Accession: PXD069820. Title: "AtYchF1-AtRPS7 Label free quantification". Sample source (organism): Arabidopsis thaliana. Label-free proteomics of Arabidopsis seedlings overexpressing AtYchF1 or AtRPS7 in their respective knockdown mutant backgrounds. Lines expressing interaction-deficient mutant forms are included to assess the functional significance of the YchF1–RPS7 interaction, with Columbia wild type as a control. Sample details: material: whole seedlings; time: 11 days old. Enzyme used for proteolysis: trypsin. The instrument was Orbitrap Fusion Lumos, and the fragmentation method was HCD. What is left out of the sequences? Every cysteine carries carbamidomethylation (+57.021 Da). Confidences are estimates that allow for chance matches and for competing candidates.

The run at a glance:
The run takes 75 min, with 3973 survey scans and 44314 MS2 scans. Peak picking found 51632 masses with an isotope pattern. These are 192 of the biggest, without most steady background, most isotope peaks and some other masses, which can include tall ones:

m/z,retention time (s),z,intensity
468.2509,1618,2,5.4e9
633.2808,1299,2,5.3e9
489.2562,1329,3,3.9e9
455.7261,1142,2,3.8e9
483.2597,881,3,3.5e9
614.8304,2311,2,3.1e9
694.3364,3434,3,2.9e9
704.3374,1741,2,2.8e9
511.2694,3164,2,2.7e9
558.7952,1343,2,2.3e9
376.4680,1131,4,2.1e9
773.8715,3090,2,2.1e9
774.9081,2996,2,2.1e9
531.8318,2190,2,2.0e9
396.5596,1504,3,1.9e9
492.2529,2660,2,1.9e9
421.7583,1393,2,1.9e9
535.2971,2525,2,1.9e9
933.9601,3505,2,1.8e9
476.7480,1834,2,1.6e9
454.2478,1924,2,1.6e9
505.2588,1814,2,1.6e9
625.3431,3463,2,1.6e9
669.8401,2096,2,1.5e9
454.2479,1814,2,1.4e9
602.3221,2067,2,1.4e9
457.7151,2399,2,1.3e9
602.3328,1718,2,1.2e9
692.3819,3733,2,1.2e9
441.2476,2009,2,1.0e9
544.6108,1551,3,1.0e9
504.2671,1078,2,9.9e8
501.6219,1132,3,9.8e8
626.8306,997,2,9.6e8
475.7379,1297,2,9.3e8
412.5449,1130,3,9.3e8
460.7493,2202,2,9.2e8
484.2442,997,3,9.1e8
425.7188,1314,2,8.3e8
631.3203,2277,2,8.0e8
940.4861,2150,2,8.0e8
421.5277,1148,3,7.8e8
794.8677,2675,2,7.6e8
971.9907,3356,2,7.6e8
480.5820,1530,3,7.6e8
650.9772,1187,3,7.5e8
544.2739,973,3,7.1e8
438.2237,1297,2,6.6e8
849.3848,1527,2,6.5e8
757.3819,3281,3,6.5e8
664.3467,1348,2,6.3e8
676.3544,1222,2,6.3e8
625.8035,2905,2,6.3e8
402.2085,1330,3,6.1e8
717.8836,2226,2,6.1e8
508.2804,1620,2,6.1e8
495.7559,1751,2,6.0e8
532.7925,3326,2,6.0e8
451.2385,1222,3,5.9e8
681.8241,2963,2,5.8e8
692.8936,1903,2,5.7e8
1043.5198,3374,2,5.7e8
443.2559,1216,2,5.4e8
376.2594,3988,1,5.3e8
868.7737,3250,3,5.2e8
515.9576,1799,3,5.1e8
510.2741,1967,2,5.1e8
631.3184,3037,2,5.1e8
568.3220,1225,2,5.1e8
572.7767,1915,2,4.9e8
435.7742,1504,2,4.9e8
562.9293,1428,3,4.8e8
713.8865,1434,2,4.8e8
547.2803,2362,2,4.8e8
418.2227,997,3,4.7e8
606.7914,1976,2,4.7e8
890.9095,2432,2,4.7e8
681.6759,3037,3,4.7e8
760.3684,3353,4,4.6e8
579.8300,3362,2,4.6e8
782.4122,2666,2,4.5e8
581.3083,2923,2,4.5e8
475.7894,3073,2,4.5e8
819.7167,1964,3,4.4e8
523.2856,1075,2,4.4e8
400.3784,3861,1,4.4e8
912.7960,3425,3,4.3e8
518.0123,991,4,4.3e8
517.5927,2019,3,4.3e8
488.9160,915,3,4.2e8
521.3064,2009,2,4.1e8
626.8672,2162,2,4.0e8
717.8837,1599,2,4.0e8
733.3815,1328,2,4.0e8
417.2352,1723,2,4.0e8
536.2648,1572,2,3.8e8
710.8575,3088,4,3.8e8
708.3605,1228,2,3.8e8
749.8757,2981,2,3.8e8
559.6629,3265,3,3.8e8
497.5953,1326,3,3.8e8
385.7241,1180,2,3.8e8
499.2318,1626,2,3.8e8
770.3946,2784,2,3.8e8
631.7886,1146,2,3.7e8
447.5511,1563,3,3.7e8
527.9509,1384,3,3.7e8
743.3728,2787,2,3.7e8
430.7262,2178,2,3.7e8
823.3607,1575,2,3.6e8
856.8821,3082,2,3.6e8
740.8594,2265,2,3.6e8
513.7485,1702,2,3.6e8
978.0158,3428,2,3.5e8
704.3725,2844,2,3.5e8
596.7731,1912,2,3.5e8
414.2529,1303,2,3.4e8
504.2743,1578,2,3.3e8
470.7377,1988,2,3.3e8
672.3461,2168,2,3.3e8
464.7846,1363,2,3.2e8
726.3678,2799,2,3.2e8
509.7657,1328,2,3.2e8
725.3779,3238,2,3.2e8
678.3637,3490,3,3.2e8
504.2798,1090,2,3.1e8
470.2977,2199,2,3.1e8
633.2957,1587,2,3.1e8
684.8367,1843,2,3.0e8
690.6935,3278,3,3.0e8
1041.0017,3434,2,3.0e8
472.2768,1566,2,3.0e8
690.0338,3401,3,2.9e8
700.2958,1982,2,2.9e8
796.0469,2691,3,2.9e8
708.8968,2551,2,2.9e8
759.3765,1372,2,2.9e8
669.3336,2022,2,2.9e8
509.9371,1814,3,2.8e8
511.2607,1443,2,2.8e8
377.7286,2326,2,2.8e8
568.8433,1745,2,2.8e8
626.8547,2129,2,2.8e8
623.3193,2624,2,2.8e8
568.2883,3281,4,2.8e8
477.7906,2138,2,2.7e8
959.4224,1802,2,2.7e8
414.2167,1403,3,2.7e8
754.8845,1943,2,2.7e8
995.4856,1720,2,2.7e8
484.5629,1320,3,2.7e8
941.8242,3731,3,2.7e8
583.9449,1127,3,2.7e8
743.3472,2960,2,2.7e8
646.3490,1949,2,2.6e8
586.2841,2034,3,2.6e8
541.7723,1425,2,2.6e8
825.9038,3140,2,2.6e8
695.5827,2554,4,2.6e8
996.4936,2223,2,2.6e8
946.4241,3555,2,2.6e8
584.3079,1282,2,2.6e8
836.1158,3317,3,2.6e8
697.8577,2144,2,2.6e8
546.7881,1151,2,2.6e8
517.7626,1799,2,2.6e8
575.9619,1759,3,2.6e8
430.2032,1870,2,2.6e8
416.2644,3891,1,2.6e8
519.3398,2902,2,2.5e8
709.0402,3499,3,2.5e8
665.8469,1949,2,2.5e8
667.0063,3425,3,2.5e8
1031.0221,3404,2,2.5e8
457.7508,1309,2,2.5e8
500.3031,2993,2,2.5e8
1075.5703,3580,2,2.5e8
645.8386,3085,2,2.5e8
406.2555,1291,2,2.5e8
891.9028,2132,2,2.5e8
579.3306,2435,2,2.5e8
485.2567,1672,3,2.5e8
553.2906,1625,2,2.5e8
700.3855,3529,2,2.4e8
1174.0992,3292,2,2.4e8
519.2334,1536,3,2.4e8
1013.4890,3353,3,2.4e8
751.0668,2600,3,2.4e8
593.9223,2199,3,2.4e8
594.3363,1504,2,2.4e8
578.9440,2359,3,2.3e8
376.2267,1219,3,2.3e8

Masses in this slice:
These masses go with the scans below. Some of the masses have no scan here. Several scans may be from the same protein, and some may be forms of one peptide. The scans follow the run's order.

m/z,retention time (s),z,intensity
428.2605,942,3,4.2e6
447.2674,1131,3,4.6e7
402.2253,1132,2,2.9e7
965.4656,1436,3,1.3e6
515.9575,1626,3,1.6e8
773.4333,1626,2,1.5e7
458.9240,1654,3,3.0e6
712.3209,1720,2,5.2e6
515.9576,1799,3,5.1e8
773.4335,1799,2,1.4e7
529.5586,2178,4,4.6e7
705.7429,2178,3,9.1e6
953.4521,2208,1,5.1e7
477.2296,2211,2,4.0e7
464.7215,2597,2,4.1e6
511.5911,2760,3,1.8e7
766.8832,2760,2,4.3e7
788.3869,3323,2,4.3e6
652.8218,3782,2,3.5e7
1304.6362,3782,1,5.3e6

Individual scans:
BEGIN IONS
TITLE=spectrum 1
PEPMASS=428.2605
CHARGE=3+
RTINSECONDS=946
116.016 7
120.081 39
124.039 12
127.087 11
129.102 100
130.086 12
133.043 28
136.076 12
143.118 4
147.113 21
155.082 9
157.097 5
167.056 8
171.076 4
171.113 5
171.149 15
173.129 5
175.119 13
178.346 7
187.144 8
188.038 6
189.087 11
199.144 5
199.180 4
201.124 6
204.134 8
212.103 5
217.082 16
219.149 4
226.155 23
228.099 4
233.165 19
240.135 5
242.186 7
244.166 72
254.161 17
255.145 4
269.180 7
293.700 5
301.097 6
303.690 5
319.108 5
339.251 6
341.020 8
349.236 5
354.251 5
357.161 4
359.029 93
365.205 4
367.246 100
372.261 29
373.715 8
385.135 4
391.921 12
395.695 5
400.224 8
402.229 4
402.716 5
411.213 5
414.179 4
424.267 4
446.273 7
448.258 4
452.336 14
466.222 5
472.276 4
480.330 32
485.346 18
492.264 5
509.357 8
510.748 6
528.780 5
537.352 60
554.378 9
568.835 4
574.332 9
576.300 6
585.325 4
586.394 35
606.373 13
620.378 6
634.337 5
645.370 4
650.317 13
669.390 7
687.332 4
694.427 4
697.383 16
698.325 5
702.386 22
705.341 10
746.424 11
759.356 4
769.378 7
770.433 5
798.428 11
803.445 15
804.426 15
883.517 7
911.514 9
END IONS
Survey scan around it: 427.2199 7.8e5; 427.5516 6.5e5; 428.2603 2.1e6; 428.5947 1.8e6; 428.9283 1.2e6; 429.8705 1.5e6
Peak labels: y1 = 147.113, y2 = 244.166, y3 = 372.261, y4 = 485.346, y5 = 586.394, y5(2+) = 293.700, y6 = 746.424, y6(2+) = 373.715, y7 = 803.445, y7(2+) = 402.229, b2 = 254.161, b3 = 367.246, b4 = 480.330, b5 = 537.352, b5(2+) = 269.180, b6 = 697.383, b7 = 798.428, b8 = 911.514, b10(2+) = 568.835, y1-18 = 129.102, y1-17 = 130.086, y2-18 = 226.155, y3-18 = 354.251, y6-17(2+) = 365.205, b3-18 = 349.236, b3-18(2+) = 175.119, a3 = 339.251, a4 = 452.336, a5 = 509.357, a6 = 669.390, a7 = 770.433, a8 = 883.517, int. GCT-18 = 301.097, int. GCT = 319.108, imm C(cam) = 133.043
Sequence: RPLLGCTIKPK
Match confidence: confident
Protein: Ribulose bisphosphate carboxylase large chain (rbcL, O03042)

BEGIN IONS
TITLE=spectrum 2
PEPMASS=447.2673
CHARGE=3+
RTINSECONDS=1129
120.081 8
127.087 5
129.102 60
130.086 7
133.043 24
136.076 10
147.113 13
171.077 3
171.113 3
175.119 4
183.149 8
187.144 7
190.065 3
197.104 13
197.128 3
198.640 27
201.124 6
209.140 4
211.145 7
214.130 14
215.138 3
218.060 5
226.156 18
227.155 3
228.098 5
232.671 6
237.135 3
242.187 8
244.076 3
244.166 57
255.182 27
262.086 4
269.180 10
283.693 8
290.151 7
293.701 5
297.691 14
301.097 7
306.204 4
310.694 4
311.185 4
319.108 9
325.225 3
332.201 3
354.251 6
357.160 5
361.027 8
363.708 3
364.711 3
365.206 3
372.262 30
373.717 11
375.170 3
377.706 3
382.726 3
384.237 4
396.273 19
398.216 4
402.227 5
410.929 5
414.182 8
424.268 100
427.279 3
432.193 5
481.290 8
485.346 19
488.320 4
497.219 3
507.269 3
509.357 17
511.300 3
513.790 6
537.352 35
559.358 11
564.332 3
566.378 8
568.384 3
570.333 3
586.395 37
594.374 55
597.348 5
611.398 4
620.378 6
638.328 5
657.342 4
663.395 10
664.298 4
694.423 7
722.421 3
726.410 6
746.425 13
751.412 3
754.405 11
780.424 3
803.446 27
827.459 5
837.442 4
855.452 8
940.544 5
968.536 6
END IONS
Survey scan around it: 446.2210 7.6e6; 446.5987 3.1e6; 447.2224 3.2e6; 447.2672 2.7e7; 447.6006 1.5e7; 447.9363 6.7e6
Relative to scan 1, the neutral mass is about 57.02 Da heavier. The peaks in common include scan 1's y3, y4, y5, y5(2+), y6, y6(2+), y7 and y7(2+). Shifted by that mass, divided by the ion's charge: that scan's b2 to 311.185 (b3 here), b3 to 424.268 (b4 here), b4 to 537.352 (b5 here), b5 to 594.374 (b6 here), b5(2+) to 297.691 (b6(2+) here).
Peak labels: y1 = 147.113, y2 = 244.166, y3 = 372.262, y4 = 485.346, y5 = 586.395, y5(2+) = 293.701, y6 = 746.425, y6(2+) = 373.717, y7 = 803.446, y7(2+) = 402.227, b2 = 214.130, b3 = 311.185, b4 = 424.268, b5 = 537.352, b5(2+) = 269.180, b6 = 594.374, b6(2+) = 297.691, b7 = 754.405, b7(2+) = 377.706, b8 = 855.452, b9 = 968.536, b11(2+) = 597.348, y1-18 = 129.102, y1-17 = 130.086, y2-18 = 226.156, y3-18 = 354.251, y5-18 = 568.384, y6-18(2+) = 364.711, y6-17(2+) = 365.206, b2-17 = 197.104, b8-18 = 837.442, a4 = 396.273, a5 = 509.357, a6 = 566.378, a7 = 726.410, a8 = 827.459, a9 = 940.544, int. LG = 171.113, int. PL-28 = 183.149, int. TI-28 = 187.144, int. GC-28 = 190.065, int. TI-18 = 197.128, int. PL = 211.145, int. TI = 215.138, int. GC = 218.060, int. IK = 242.187, int. CT-18 = 244.076, int. CT = 262.086, int. GCT-18 = 301.097, int. GCT = 319.108, int. CTI-18 = 357.160, int. CTI = 375.170, int. LGCT = 432.193, imm C(cam) = 133.043
Sequence: GRPLLGCTIKPK
Match confidence: confident
Protein: Ribulose bisphosphate carboxylase large chain (rbcL, O03042)

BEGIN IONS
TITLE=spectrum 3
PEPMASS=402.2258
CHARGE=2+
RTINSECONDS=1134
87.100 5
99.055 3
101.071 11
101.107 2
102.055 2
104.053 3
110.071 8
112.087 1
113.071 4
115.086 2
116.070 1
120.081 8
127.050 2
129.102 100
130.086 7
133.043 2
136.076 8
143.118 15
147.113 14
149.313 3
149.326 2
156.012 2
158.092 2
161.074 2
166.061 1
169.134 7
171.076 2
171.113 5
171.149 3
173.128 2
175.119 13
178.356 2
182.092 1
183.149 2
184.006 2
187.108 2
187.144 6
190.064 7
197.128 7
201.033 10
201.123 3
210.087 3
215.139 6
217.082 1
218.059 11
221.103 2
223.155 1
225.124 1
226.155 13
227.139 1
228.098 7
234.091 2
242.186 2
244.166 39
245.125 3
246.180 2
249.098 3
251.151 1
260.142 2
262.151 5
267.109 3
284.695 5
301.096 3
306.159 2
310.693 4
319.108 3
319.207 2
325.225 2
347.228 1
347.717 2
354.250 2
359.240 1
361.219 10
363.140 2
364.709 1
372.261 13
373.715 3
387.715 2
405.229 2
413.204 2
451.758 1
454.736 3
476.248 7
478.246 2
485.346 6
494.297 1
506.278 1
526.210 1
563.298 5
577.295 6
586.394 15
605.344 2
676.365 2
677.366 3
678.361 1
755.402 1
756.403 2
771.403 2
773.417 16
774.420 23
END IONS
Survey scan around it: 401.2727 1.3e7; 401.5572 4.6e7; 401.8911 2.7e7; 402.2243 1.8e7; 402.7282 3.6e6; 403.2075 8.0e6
Compared with scan 1, the neutral mass is about 479.32 Da lighter. The peaks in common include scan 1's y1, y2, y3, y4, y5 and y6(2+). Moved by the same mass: scan 1's b6 to 218.059 (b2 here), b7 to 319.108 (b3 here).
Peak labels: y1 = 147.113, y2 = 244.166, y3 = 372.261, y4 = 485.346, y5 = 586.394, y6(2+) = 373.715, b2 = 218.059, b3 = 319.108, y1-18 = 129.102, y1-17 = 130.086, y2-18 = 226.155, y2-17 = 227.139, y3-18 = 354.250, y5-18(2+) = 284.695, y6-18(2+) = 364.709, b3-18 = 301.096, a2 = 190.064, imm K = 101.107, imm C(cam) = 133.043
Sequence: GCTIKPK
Match confidence: confident
Protein: Ribulose bisphosphate carboxylase large chain (rbcL, O03042)

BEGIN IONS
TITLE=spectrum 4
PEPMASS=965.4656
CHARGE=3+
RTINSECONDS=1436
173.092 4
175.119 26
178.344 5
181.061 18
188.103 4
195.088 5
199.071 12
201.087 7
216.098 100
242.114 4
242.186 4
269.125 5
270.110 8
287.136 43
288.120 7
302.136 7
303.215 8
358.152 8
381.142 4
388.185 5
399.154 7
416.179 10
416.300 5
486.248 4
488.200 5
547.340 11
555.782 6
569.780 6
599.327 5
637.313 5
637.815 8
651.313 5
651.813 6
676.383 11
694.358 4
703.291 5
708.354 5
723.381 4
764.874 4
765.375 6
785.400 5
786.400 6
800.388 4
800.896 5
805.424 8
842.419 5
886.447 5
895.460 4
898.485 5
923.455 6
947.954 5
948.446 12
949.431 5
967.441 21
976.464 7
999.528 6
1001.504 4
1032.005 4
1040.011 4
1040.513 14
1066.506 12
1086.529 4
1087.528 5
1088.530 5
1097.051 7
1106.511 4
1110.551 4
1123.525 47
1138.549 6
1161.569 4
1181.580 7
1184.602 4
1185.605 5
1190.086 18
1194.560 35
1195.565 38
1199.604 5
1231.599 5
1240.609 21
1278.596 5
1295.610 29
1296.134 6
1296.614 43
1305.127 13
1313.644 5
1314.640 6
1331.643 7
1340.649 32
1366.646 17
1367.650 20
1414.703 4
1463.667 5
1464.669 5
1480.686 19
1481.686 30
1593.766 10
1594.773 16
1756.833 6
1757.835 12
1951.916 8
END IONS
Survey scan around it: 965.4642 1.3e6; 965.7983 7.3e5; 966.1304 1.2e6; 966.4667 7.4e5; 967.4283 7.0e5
Peak labels: y1 = 175.119, y2 = 303.215, y3 = 416.300, y4 = 547.340, y5 = 676.383, y6 = 805.424, y8 = 1066.506, y9 = 1123.525, y10 = 1194.560, y11 = 1295.610, y12 = 1366.646, y13 = 1480.686, y14 = 1593.766, y15 = 1756.833, y18(2+) = 1040.011, b2 = 216.098, b3 = 287.136, b4 = 416.179, b7 = 703.291, b11 = 1138.549, b11(2+) = 569.780, b12(2+) = 651.313, b13 = 1414.703, b14(2+) = 764.874, b15(2+) = 800.388, y11-17 = 1278.596, y13-17 = 1463.667, y17-17(2+) = 967.441, y22-17(2+) = 1231.599, y24-17(2+) = 1331.643, b2-17 = 199.071, b3-18 = 269.125, b3-17 = 270.110, b4-17 = 399.154, a2 = 188.103, a4 = 388.185, a11 = 1110.551, int. AT = 173.092, int. GH = 195.088, int. AE = 201.087, int. IK = 242.186, int. ETG = 288.120, int. AET = 302.136, int. GHY = 358.152, int. KGHY = 486.248, b12(2+) isotope = 651.813, b14(2+) isotope = 765.375, b15(2+) isotope = 800.896, y10 isotope = 1195.565, y11 isotope = 1296.614, y12 isotope = 1367.650, y13-17 isotope = 1464.669, y13 isotope = 1481.686, y14 isotope = 1594.773
Sequence: SQAETGEIKGHYLNATAGTCEEMIKR
Match confidence: possible
Lower-ranked matches: SQAETGEIKGHYLNATAGTCEEMLKR (possible)
Protein: Ribulose bisphosphate carboxylase large chain (rbcL, O03042)

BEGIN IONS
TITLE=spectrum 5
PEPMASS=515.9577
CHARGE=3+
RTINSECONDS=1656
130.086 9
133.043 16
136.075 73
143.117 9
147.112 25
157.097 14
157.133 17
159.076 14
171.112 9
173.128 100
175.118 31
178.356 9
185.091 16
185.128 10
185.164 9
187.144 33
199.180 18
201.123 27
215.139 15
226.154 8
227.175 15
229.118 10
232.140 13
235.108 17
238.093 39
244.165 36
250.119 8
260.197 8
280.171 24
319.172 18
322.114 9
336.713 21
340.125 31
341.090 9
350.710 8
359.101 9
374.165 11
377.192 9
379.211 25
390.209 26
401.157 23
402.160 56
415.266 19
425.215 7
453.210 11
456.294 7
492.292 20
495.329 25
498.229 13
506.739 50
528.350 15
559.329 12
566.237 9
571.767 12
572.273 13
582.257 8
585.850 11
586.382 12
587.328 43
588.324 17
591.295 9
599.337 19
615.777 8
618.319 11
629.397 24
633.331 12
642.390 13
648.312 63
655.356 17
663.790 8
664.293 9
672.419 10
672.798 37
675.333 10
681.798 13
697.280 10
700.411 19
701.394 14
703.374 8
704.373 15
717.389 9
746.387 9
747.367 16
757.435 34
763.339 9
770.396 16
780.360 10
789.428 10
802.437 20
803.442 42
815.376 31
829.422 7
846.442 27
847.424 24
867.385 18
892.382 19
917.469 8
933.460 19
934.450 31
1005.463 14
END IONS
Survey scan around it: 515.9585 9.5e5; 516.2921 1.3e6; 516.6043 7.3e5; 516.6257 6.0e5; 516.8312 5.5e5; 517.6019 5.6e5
Peak labels: y1 = 147.112, y2 = 244.165, y3 = 415.266, y4 = 528.350, y5 = 629.397, y6 = 789.428, y7 = 846.442, b3 = 377.192, b5 = 587.328, b6 = 700.411, b6(2+) = 350.710, b7 = 757.435, b8 = 917.469, y1-17 = 130.086, y2-18 = 226.154, y7-17 = 829.422, a6 = 672.419, imm C(cam) = 133.043, imm Y = 136.075
Sequence: YGRPLLGCTIK[Carbamyl]PK
Match confidence: probable
Protein: Ribulose bisphosphate carboxylase large chain (rbcL, O03042)

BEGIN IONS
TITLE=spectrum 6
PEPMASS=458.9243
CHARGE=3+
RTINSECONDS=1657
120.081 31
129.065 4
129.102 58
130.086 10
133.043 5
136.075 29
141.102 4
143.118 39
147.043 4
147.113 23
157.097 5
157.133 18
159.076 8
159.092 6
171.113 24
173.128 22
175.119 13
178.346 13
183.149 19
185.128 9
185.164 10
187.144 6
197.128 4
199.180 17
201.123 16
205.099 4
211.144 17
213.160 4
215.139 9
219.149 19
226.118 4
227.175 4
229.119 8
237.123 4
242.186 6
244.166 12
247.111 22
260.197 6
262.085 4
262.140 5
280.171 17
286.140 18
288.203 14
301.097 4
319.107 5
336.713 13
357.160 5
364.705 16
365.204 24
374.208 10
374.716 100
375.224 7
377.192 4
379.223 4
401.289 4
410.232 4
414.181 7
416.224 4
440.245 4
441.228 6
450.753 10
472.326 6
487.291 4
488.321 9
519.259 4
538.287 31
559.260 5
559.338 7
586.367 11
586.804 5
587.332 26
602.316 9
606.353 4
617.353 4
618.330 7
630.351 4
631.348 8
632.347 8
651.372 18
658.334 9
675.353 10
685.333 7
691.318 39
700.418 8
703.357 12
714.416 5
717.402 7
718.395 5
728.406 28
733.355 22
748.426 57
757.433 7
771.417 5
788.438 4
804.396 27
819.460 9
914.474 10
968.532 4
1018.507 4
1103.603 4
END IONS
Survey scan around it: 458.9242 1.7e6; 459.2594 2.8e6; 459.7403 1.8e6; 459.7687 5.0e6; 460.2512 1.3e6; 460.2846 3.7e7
Compared with scan 5, the neutral mass is about 171.10 Da lighter. The peaks in common include scan 5's b3, b5, b6 and b7. Shifted by that mass: that scan's y3 to 244.166 (y2 here), y6 to 618.330 (y5 here), y7 to 675.353 (y6 here).
Peak labels: y2 = 244.166, y5 = 618.330, y6 = 675.353, y7 = 788.438, y11(2+) = 606.353, b3 = 377.192, b5 = 587.332, b6 = 700.418, b7 = 757.433, b7(2+) = 379.223, b9 = 1018.507, b11(2+) = 630.351, y6-17 = 658.334, y7-17 = 771.417, a5 = 559.338, imm C(cam) = 133.043, imm Y = 136.075
Sequence: YGRPLLGCTIKP
Match confidence: probable
Protein: Ribulose bisphosphate carboxylase large chain (rbcL, O03042)

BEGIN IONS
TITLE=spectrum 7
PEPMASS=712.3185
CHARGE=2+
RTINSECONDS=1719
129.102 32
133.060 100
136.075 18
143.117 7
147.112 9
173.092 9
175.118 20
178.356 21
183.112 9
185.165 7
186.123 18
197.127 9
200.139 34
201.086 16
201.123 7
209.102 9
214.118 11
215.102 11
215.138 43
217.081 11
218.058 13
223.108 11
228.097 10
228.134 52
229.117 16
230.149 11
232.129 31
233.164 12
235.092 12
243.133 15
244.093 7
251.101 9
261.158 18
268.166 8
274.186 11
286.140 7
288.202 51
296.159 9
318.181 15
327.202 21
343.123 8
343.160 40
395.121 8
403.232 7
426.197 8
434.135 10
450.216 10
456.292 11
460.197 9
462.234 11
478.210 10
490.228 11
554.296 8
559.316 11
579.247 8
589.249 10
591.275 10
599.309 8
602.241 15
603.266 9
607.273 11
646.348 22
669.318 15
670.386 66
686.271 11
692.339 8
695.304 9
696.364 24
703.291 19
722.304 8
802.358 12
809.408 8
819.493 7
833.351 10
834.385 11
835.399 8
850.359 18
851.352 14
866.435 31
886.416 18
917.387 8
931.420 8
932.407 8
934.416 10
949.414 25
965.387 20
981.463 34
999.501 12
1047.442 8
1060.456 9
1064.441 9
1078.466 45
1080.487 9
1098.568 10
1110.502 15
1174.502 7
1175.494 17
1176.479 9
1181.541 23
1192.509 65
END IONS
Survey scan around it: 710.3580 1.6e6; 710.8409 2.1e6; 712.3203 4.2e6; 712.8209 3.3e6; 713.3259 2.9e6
Peak labels: y1 = 133.060, y2 = 232.129, y8 = 934.416, b3 = 228.134, b4 = 343.160, b5 = 490.228, b6 = 591.275, b10 = 1078.466, b11 = 1192.509, y2-18 = 214.118, y2-17 = 215.102, y8-17 = 917.387, y9-17 = 1064.441, b9-18 = 931.420, b10-18 = 1060.456, b11-18 = 1174.502, a3 = 200.139, a5 = 462.234, int. GLD = 286.140
Sequence: GGLDFTKDDENVN
Match confidence: confident
Protein: Ribulose bisphosphate carboxylase large chain (rbcL, O03042)

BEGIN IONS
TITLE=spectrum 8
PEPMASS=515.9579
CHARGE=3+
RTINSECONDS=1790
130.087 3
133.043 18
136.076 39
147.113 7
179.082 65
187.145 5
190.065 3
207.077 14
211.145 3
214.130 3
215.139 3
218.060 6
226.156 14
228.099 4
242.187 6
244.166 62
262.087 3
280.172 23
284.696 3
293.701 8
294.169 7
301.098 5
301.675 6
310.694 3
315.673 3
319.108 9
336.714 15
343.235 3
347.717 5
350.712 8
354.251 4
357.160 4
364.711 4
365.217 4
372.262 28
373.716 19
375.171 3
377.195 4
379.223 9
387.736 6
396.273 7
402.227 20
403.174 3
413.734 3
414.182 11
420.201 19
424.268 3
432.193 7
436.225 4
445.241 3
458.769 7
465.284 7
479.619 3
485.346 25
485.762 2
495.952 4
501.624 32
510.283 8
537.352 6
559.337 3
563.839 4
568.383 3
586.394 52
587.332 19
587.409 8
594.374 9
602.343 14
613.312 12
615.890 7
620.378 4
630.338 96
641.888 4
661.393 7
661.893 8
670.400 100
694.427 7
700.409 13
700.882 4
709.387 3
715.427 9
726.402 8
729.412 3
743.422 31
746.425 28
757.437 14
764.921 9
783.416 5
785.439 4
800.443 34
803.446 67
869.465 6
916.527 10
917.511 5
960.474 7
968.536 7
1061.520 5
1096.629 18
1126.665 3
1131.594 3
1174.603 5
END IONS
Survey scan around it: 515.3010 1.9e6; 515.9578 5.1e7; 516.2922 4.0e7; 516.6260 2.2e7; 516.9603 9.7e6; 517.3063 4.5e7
Compared with scan 2, this peptide measures about 206.07 Da heavier. Recurring here: that scan's y3, y4, y5, y5(2+), y6, y6(2+), y7 and y7(2+). Moved by the same mass: that scan's b2 to 420.201 (b3 here), b4 to 630.338 (b5 here), b5 to 743.422 (b6 here), b6 to 800.443 (b7 here), b7 to 960.474 (b8 here).
Peak labels: y1 = 147.113, y2 = 244.166, y3 = 372.262, y4 = 485.346, y5 = 586.394, y5(2+) = 293.701, y6 = 746.425, y6(2+) = 373.716, y7 = 803.446, y7(2+) = 402.227, y8 = 916.527, y8(2+) = 458.769, y10 = 1126.665, y10(2+) = 563.839, y11(2+) = 641.888, y12(2+) = 670.400, b1 = 207.077, b3 = 420.201, b5 = 630.338, b5(2+) = 315.673, b6 = 743.422, b7 = 800.443, b8 = 960.474, b9 = 1061.520, b10 = 1174.603, y1-17 = 130.087, y2-18 = 226.156, y3-18 = 354.251, y5-18 = 568.383, y5-18(2+) = 284.696, y6-18(2+) = 364.711, y7-18 = 785.439, y12-18(2+) = 661.393, y12-17(2+) = 661.893, b3-17 = 403.174, b5-17 = 613.312, b6-17 = 726.402, b7-17 = 783.416, a1 = 179.082, a5 = 602.343, a6 = 715.427, precursor-17(3+) = 510.283, int. TI-28 = 187.145, int. GC-28 = 190.065, int. PL = 211.145, int. GR = 214.130, int. TI = 215.139, int. GC = 218.060, int. IK = 242.187, int. CT = 262.087, int. GCT-18 = 301.098, int. GCT = 319.108, int. TIK = 343.235, int. CTI-18 = 357.160, int. CTI = 375.171, int. GRPL = 424.268, int. LGCT = 432.193, imm C(cam) = 133.043, imm Y = 136.076
Sequence: [Carbamyl]-YGRPLLGCTIKPK
Match confidence: probable
Protein: Ribulose bisphosphate carboxylase large chain (rbcL, O03042)

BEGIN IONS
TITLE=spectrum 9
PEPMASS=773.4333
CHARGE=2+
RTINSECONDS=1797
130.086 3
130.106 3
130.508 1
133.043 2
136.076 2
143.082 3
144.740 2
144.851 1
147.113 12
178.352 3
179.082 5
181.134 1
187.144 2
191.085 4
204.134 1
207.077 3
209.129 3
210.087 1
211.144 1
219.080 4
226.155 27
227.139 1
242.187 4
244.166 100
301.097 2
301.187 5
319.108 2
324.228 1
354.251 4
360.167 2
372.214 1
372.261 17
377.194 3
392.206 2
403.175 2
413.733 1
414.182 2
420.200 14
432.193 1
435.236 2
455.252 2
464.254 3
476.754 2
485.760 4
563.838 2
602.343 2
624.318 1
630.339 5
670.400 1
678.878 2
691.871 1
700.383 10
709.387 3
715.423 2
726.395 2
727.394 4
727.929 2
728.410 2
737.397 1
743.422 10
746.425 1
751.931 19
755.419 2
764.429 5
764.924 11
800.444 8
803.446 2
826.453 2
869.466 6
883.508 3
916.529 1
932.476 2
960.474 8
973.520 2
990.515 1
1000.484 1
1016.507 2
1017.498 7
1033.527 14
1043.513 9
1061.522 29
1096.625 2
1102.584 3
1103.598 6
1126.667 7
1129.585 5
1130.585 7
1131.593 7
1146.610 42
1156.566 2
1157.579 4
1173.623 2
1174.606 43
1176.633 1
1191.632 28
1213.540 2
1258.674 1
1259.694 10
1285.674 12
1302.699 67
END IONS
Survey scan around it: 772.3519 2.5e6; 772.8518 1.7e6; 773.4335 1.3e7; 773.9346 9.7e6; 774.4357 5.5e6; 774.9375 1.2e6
Same neutral mass as scan 8, in a different charge state and at about the same time. The peaks in common include that scan's y2, y3, y6, y7, y8, y10, y10(2+) and y12(2+).
Peak labels: y1 = 147.113, y2 = 244.166, y3 = 372.261, y6 = 746.425, y7 = 803.446, y8 = 916.529, y10 = 1126.667, y10(2+) = 563.838, y12(2+) = 670.400, b1 = 207.077, b3 = 420.200, b5 = 630.339, b6 = 743.422, b6(2+) = 372.214, b7 = 800.444, b8 = 960.474, b9 = 1061.522, b10 = 1174.606, b11 = 1302.699, b12(2+) = 700.383, y1-17 = 130.086, y2-18 = 226.155, y2-17 = 227.139, y3-18 = 354.251, y6-18 = 728.410, b3-17 = 403.175, b6-17 = 726.395, b9-18 = 1043.513, b10-17 = 1157.579, b11-17 = 1285.674, b12-17(2+) = 691.871, a1 = 179.082, a3 = 392.206, a5 = 602.343, a6 = 715.423, a8 = 932.476, a9 = 1033.527, a10 = 1146.610, precursor-18(2+) = 764.429, precursor-17(2+) = 764.924, int. PL = 211.144, int. IK = 242.187, int. GCT-18 = 301.097, int. GCT = 319.108, int. PLL = 324.228, int. LGCT = 432.193, imm C(cam) = 133.043, imm Y = 136.076
Sequence: [Carbamyl]-YGRPLLGCTIKPK
Match confidence: likely
Protein: Ribulose bisphosphate carboxylase large chain (rbcL, O03042), if the peptide is right

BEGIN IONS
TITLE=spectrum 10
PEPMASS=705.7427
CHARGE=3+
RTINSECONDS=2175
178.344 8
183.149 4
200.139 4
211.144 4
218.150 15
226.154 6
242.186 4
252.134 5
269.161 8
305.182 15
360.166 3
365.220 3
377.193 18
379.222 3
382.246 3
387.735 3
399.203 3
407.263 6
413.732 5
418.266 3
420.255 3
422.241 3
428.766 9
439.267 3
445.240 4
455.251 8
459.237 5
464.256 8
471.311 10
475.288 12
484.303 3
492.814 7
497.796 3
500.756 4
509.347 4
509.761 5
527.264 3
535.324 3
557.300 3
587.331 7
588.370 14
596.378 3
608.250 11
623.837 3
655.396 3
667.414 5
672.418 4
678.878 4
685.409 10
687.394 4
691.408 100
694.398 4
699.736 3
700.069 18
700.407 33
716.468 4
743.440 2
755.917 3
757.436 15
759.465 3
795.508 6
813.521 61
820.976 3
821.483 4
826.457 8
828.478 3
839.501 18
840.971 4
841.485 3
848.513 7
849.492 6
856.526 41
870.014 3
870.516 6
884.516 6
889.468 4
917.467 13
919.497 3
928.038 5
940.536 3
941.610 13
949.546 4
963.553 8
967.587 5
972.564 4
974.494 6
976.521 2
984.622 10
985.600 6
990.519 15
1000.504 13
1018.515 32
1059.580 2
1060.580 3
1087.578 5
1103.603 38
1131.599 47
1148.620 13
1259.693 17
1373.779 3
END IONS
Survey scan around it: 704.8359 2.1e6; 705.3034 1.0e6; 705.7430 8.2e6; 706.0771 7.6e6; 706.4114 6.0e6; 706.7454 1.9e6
Compared with scan 5, this peptide measures about 569.36 Da heavier. Shared peaks include that scan's b3, b5, b6, b7 and b8. Shifted by that mass: that scan's y3 to 984.622 (y9 here).
Peak labels: y2 = 218.150, y3 = 305.182, y4 = 418.266, y5 = 475.288, y6 = 588.370, y8 = 856.526, y8(2+) = 428.766, y9 = 984.622, y9(2+) = 492.814, y15(2+) = 821.483, y16(2+) = 870.014, b3 = 377.193, b5 = 587.331, b6 = 700.407, b7 = 757.436, b7(2+) = 379.222, b8 = 917.467, b8(2+) = 459.237, b9 = 1018.515, b9(2+) = 509.761, b10 = 1131.599, b11 = 1259.693, b12(2+) = 678.878, b14(2+) = 820.976, b17(2+) = 949.546, y2-18 = 200.139, y8-17 = 839.501, y8-17(2+) = 420.255, y9-17 = 967.587, y9-17(2+) = 484.303, b3-17 = 360.166, b9-18 = 1000.504, b9-18(2+) = 500.756, b10-18(2+) = 557.300, b13-17(2+) = 755.917, b15-17(2+) = 840.971, b17-18(2+) = 940.536, a6 = 672.418, a8 = 889.468, a9 = 990.519, a10 = 1103.603, precursor-18(3+) = 699.736, precursor-17(3+) = 700.069, int. PL-28 = 183.149, int. PL = 211.144, int. KP = 226.154, int. IK = 242.186, int. PK[Carbamyl] = 269.161, int. PK[Carbamyl]L = 382.246, int. PK[Carbamyl]LG = 439.267, y16(2+) isotope = 870.516
Sequence: YGRPLLGCTIKPK[Carbamyl]LGLSAK
Match confidence: probable
Protein: Ribulose bisphosphate carboxylase large chain (rbcL, O03042)

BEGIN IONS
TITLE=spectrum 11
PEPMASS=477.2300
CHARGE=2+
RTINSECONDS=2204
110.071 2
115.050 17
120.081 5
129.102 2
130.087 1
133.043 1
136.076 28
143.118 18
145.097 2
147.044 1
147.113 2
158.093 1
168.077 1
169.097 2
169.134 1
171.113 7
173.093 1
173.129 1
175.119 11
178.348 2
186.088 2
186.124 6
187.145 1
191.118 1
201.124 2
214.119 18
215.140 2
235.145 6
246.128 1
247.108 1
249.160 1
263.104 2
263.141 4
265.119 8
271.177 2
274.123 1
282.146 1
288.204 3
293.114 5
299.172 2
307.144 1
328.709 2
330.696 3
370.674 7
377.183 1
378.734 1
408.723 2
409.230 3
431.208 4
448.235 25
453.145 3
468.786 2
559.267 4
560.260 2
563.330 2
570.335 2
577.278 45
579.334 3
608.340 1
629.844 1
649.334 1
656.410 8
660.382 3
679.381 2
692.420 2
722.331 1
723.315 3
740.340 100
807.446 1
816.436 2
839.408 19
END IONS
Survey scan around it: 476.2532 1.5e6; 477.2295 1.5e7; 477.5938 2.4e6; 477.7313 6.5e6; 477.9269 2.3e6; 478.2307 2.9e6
Peak labels: y1 = 175.119, y2 = 288.204, y3 = 448.235, y4 = 577.278, y5 = 740.340, y5(2+) = 370.674, y6 = 839.408, b1 = 115.050, b2 = 214.119, b3 = 377.183, y1-17 = 158.093, y2-17 = 271.177, y3-17 = 431.208, y4-18 = 559.267, y5-18 = 722.331, y5-17 = 723.315, a2 = 186.124, int. VY-28 = 235.145, int. CL-28 = 246.128, int. VY = 263.141, int. YE-28 = 265.119, int. CL = 274.123, int. YE = 293.114, int. YEC = 453.145, imm C(cam) = 133.043, imm Y = 136.076
Sequence: [Carbamyl]-AVYECLR
Match confidence: probable
Protein: Ribulose bisphosphate carboxylase large chain (rbcL, O03042) (or a close relative)

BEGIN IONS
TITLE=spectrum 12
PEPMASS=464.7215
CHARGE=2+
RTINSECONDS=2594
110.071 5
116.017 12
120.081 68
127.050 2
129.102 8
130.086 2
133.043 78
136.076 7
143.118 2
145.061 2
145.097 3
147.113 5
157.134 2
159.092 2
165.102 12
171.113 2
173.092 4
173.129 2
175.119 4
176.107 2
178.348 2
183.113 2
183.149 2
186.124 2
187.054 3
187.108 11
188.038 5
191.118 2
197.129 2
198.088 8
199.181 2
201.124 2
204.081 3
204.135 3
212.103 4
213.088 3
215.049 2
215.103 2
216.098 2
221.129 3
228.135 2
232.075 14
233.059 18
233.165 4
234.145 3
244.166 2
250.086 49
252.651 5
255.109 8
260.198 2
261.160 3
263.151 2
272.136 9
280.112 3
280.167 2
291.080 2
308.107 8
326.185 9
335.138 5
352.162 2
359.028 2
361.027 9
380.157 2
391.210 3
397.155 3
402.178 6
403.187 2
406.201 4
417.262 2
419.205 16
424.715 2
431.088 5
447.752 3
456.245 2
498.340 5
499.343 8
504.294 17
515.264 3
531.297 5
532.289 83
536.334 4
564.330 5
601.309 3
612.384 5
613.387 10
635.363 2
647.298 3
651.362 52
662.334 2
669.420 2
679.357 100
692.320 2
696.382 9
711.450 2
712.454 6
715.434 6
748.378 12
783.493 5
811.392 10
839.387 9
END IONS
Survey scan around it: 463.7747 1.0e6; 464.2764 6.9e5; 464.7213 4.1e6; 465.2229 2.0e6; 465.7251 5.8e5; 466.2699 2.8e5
Peak labels: y2 = 250.086, y3 = 397.155, b2 = 272.136, b3 = 419.205, b4 = 532.289, b5 = 679.357, b6 = 839.387, y2-18 = 232.075, b2-17 = 255.109, b3-17 = 402.178, b4-17 = 515.264, b5-17 = 662.334, a3 = 391.210, a4 = 504.294, a5 = 651.362, a6 = 811.392, int. FL-28 = 233.165, int. FL = 261.160, int. FC-28 = 280.112, int. FC = 308.107, int. RFL = 417.262, int. RFLF = 564.330, imm F = 120.081, imm C(cam) = 133.043
Sequence: DRFLFCA
Match confidence: probable
Protein: Ribulose bisphosphate carboxylase large chain (rbcL, O03042) (or a close relative)

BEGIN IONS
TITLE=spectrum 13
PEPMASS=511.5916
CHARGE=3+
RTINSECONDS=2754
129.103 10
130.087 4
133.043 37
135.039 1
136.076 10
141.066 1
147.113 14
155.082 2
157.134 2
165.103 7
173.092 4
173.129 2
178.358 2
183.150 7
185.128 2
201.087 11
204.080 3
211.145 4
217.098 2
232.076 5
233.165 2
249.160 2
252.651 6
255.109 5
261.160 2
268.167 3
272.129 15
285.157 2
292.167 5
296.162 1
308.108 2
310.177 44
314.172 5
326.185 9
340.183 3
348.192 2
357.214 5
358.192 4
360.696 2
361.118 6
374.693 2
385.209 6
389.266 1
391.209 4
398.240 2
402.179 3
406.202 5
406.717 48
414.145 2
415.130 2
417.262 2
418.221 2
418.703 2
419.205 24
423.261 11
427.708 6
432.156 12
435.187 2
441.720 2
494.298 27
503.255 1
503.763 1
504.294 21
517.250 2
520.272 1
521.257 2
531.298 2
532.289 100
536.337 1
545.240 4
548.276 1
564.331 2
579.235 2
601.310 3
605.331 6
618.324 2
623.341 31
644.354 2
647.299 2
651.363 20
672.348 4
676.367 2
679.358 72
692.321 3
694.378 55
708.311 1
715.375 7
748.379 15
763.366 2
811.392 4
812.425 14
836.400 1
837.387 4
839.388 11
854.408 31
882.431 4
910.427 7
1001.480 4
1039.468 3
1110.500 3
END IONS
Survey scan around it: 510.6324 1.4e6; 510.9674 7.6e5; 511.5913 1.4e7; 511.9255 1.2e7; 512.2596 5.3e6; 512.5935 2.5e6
Against scan 12, this peptide measures about 604.32 Da heavier. Shared peaks include scan 12's b3, b4, b5 and b6. Shifted by that mass: scan 12's y2 to 854.408 (y7 here), y3 to 1001.480 (y8 here).
Peak labels: y1 = 147.113, y2 = 310.177, y3 = 423.261, y4 = 494.298, y5 = 623.341, y6 = 694.378, y7 = 854.408, y7(2+) = 427.708, y8 = 1001.480, b3 = 419.205, b4 = 532.289, b5 = 679.358, b5(2+) = 340.183, b6 = 839.388, b7 = 910.427, b8 = 1039.468, b9 = 1110.500, y1-18 = 129.103, y1-17 = 130.087, y2-18 = 292.167, y5-18 = 605.331, y6-18 = 676.367, y7-18 = 836.400, y7-17 = 837.387, y7-18(2+) = 418.703, b2-17 = 255.109, b3-17 = 402.179, a3 = 391.209, a4 = 504.294, a5 = 651.363, a6 = 811.392, a7 = 882.431, int. AI-28 = 157.134, int. AE-28 = 173.092, int. AI = 185.128, int. AE = 201.087, int. CA-28 = 204.080, int. CA = 232.076, int. FL-28 = 233.165, int. FL = 261.160, int. EAI-18 = 296.162, int. FC = 308.108, int. EAI = 314.172, int. AIY = 348.192, int. CAE = 361.118, int. AEAI = 385.209, int. RFL = 417.262, int. CAEA = 432.156, int. RFLF = 564.331, imm C(cam) = 133.043, imm Y = 136.076
Sequence: DRFLFCAEAIYK
Match confidence: confident
Protein: Ribulose bisphosphate carboxylase large chain (rbcL, O03042)

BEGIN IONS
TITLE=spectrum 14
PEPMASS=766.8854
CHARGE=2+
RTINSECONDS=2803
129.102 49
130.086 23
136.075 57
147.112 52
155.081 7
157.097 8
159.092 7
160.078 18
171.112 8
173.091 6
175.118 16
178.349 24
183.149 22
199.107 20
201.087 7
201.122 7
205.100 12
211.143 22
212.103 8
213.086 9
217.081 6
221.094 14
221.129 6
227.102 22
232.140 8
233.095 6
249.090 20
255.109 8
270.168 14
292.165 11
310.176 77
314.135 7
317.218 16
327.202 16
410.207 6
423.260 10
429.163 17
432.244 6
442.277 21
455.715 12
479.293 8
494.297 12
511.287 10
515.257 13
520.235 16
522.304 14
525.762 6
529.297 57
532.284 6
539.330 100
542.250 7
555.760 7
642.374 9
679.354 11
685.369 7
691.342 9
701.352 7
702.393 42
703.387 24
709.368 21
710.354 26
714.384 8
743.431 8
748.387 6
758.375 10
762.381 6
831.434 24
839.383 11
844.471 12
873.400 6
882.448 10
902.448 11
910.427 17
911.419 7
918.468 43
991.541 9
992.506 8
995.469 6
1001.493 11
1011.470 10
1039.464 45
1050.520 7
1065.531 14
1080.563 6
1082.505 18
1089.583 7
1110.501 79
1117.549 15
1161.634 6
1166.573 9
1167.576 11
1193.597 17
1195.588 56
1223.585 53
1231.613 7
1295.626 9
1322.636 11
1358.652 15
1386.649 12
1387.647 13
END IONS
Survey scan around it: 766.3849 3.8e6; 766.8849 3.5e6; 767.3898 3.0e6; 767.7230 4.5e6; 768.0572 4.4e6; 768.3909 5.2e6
Same neutral mass as scan 13, in a different charge state. Shared peaks include scan 13's b6, b7, b8, b9, y1, y2, y3 and y4.
Peak labels: y1 = 147.112, y2 = 310.176, y3 = 423.260, y4 = 494.297, y11(2+) = 709.368, b4 = 532.284, b5 = 679.354, b6 = 839.383, b7 = 910.427, b7(2+) = 455.715, b8 = 1039.464, b8(2+) = 520.235, b9 = 1110.501, b9(2+) = 555.760, b10 = 1223.585, b11 = 1386.649, y1-18 = 129.102, y1-17 = 130.086, y2-18 = 292.165, b2-17 = 255.109, b4-17 = 515.257, a8 = 1011.470, a9 = 1082.505, a10 = 1195.588, a11 = 1358.652, imm Y = 136.075, b11 isotope = 1387.647
Sequence: DRFLFCAEAIYK
Match confidence: confident
Protein: Ribulose bisphosphate carboxylase large chain (rbcL, O03042)
Probably co-isolated: MTPTKPM[Oxidation]VVETFSEYPPLGR (3+, m/z 766.05): y1 = 175.118, y2 = 232.140, b2 = 233.095, y4 = 442.277, y5 = 539.330, y6 = 702.393, y7 = 831.434, b8 = 902.448, y8 = 918.468, y9 = 1065.531, y11 = 1295.626

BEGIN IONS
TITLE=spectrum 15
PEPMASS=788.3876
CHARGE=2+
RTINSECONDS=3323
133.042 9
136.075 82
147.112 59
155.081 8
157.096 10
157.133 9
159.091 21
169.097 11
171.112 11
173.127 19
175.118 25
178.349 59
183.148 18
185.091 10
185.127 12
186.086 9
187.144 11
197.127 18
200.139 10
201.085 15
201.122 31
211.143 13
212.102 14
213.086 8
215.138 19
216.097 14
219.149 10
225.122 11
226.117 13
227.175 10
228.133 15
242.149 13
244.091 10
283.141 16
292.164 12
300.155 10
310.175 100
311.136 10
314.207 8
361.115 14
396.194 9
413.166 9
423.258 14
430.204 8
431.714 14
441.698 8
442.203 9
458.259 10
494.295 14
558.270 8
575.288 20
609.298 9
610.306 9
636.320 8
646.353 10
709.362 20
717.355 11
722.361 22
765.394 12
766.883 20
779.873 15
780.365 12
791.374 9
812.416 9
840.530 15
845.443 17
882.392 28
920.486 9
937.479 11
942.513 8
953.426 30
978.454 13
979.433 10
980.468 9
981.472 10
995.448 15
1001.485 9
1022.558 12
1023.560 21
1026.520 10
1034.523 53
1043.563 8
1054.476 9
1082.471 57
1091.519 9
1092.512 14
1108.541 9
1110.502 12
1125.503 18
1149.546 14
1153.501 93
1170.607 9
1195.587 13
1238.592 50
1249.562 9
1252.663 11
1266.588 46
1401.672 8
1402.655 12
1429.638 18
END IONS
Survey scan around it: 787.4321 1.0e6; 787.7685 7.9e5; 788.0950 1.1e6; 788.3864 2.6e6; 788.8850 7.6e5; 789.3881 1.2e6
Peak labels: y1 = 147.112, y2 = 310.175, y3 = 423.258, y4 = 494.295, y8 = 1001.485, y11(2+) = 709.362, b4 = 575.288, b5 = 722.361, b6 = 882.392, b6(2+) = 441.698, b7 = 953.426, b8 = 1082.471, b9 = 1153.501, b10 = 1266.588, b11 = 1429.638, y2-18 = 292.164, b4-17 = 558.270, b10-17 = 1249.562, a8 = 1054.476, a9 = 1125.503, a10 = 1238.592, precursor-17(2+) = 779.873, int. CAE = 361.115, imm C(cam) = 133.042, imm Y = 136.075
Sequence: [Carbamyl]-DRFLFCAEAIYK
Match confidence: unlikely
Protein: Ribulose bisphosphate carboxylase large chain (rbcL, O03042), if the peptide is right

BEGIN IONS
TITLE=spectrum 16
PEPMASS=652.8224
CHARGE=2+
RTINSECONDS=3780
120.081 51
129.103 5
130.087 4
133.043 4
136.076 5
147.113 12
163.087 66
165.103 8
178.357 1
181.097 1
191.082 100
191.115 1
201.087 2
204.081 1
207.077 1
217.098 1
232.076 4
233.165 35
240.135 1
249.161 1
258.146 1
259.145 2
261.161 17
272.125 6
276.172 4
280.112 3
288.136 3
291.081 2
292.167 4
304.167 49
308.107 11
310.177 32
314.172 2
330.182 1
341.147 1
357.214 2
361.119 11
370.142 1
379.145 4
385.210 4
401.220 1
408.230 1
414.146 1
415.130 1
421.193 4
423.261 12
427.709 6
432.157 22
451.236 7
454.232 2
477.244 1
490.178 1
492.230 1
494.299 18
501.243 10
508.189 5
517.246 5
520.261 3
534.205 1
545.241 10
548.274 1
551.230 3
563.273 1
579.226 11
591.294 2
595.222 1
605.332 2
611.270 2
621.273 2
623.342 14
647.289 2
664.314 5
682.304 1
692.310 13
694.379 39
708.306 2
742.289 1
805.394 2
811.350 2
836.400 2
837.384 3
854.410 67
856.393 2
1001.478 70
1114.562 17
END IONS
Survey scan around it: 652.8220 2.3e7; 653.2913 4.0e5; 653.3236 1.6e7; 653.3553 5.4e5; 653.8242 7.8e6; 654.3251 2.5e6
Relative to scan 13, the neutral mass is about 228.12 Da lighter. Shared peaks include that scan's y2, y3, y4, y5, y6, y7, y7(2+) and y8. Shifted by that mass: that scan's b3 to 191.082 (b1 here), b4 to 304.167 (b2 here), b5 to 451.236 (b3 here), b6 to 611.270 (b4 here), b7 to 682.304 (b5 here).
Peak labels: y1 = 147.113, y2 = 310.177, y3 = 423.261, y4 = 494.299, y5 = 623.342, y6 = 694.379, y7 = 854.410, y7(2+) = 427.709, y8 = 1001.478, y8(2+) = 501.243, y9 = 1114.562, b1 = 191.082, b2 = 304.167, b3 = 451.236, b4 = 611.270, b5 = 682.304, b6 = 811.350, y1-18 = 129.103, y1-17 = 130.087, y2-18 = 292.167, y5-18 = 605.332, y7-18 = 836.400, y7-17 = 837.384, a1 = 163.087, a2 = 276.172, int. AE = 201.087, int. CA-28 = 204.081, int. CA = 232.076, int. LF-28 = 233.165, int. LF = 261.161, int. AEA = 272.125, int. FC-28 = 280.112, int. FC = 308.107, int. EAI = 314.172, int. CAE = 361.119, int. FCA = 379.145, int. AEAI = 385.210, int. LFC = 421.193, int. CAEA = 432.157, int. LFCA = 492.230, int. FCAE = 508.189, imm F = 120.081, imm C(cam) = 133.043, imm Y = 136.076
Sequence: [Carbamyl]-FLFCAEAIYK
Match confidence: probable
Protein: Ribulose bisphosphate carboxylase large chain (rbcL, O03042)

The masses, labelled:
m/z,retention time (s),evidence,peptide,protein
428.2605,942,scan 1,RPLLGCTIKPK,rbcL
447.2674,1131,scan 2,GRPLLGCTIKPK,rbcL
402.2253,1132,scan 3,GCTIKPK,rbcL
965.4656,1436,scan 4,SQAETGEIKGHYLNATAGTCEEMIKR (I or L uncertain),rbcL
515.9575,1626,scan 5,YGRPLLGCTIK[Carbamyl]PK,rbcL
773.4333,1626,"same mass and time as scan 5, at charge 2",YGRPLLGCTIK[Carbamyl]PK,rbcL
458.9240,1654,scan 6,YGRPLLGCTIKP,rbcL
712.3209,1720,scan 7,GGLDFTKDDENVN,rbcL
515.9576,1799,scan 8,[Carbamyl]-YGRPLLGCTIKPK,rbcL
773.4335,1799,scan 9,[Carbamyl]-YGRPLLGCTIKPK (uncertain),"rbcL, if the peptide is right"
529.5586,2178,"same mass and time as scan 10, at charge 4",YGRPLLGCTIKPK[Carbamyl]LGLSAK,rbcL
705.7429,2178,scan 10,YGRPLLGCTIKPK[Carbamyl]LGLSAK,rbcL
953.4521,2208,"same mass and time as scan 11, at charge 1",[Carbamyl]-AVYECLR,rbcL (or a close relative)
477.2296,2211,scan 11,[Carbamyl]-AVYECLR,rbcL (or a close relative)
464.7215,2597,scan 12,DRFLFCA,rbcL (or a close relative)
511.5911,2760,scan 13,DRFLFCAEAIYK,rbcL
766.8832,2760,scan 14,DRFLFCAEAIYK,rbcL
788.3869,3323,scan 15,[Carbamyl]-DRFLFCAEAIYK (only a guess),"rbcL, if the peptide is right"
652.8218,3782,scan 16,[Carbamyl]-FLFCAEAIYK,rbcL
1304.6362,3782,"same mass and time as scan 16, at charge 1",[Carbamyl]-FLFCAEAIYK,rbcL

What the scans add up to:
- Scans 1, 2, 3, 4, 5, 6, 7, 8, 10, 11, 12, 13, 14 and 16: 12 peptides of Ribulose bisphosphate carboxylase large chain (rbcL, O03042). These scans cover residues 165-183, 188-207 and 216-253 of its 479 residues. 2 of the peptides could also come from a close relative. Scans 9 and 15 may belong here too.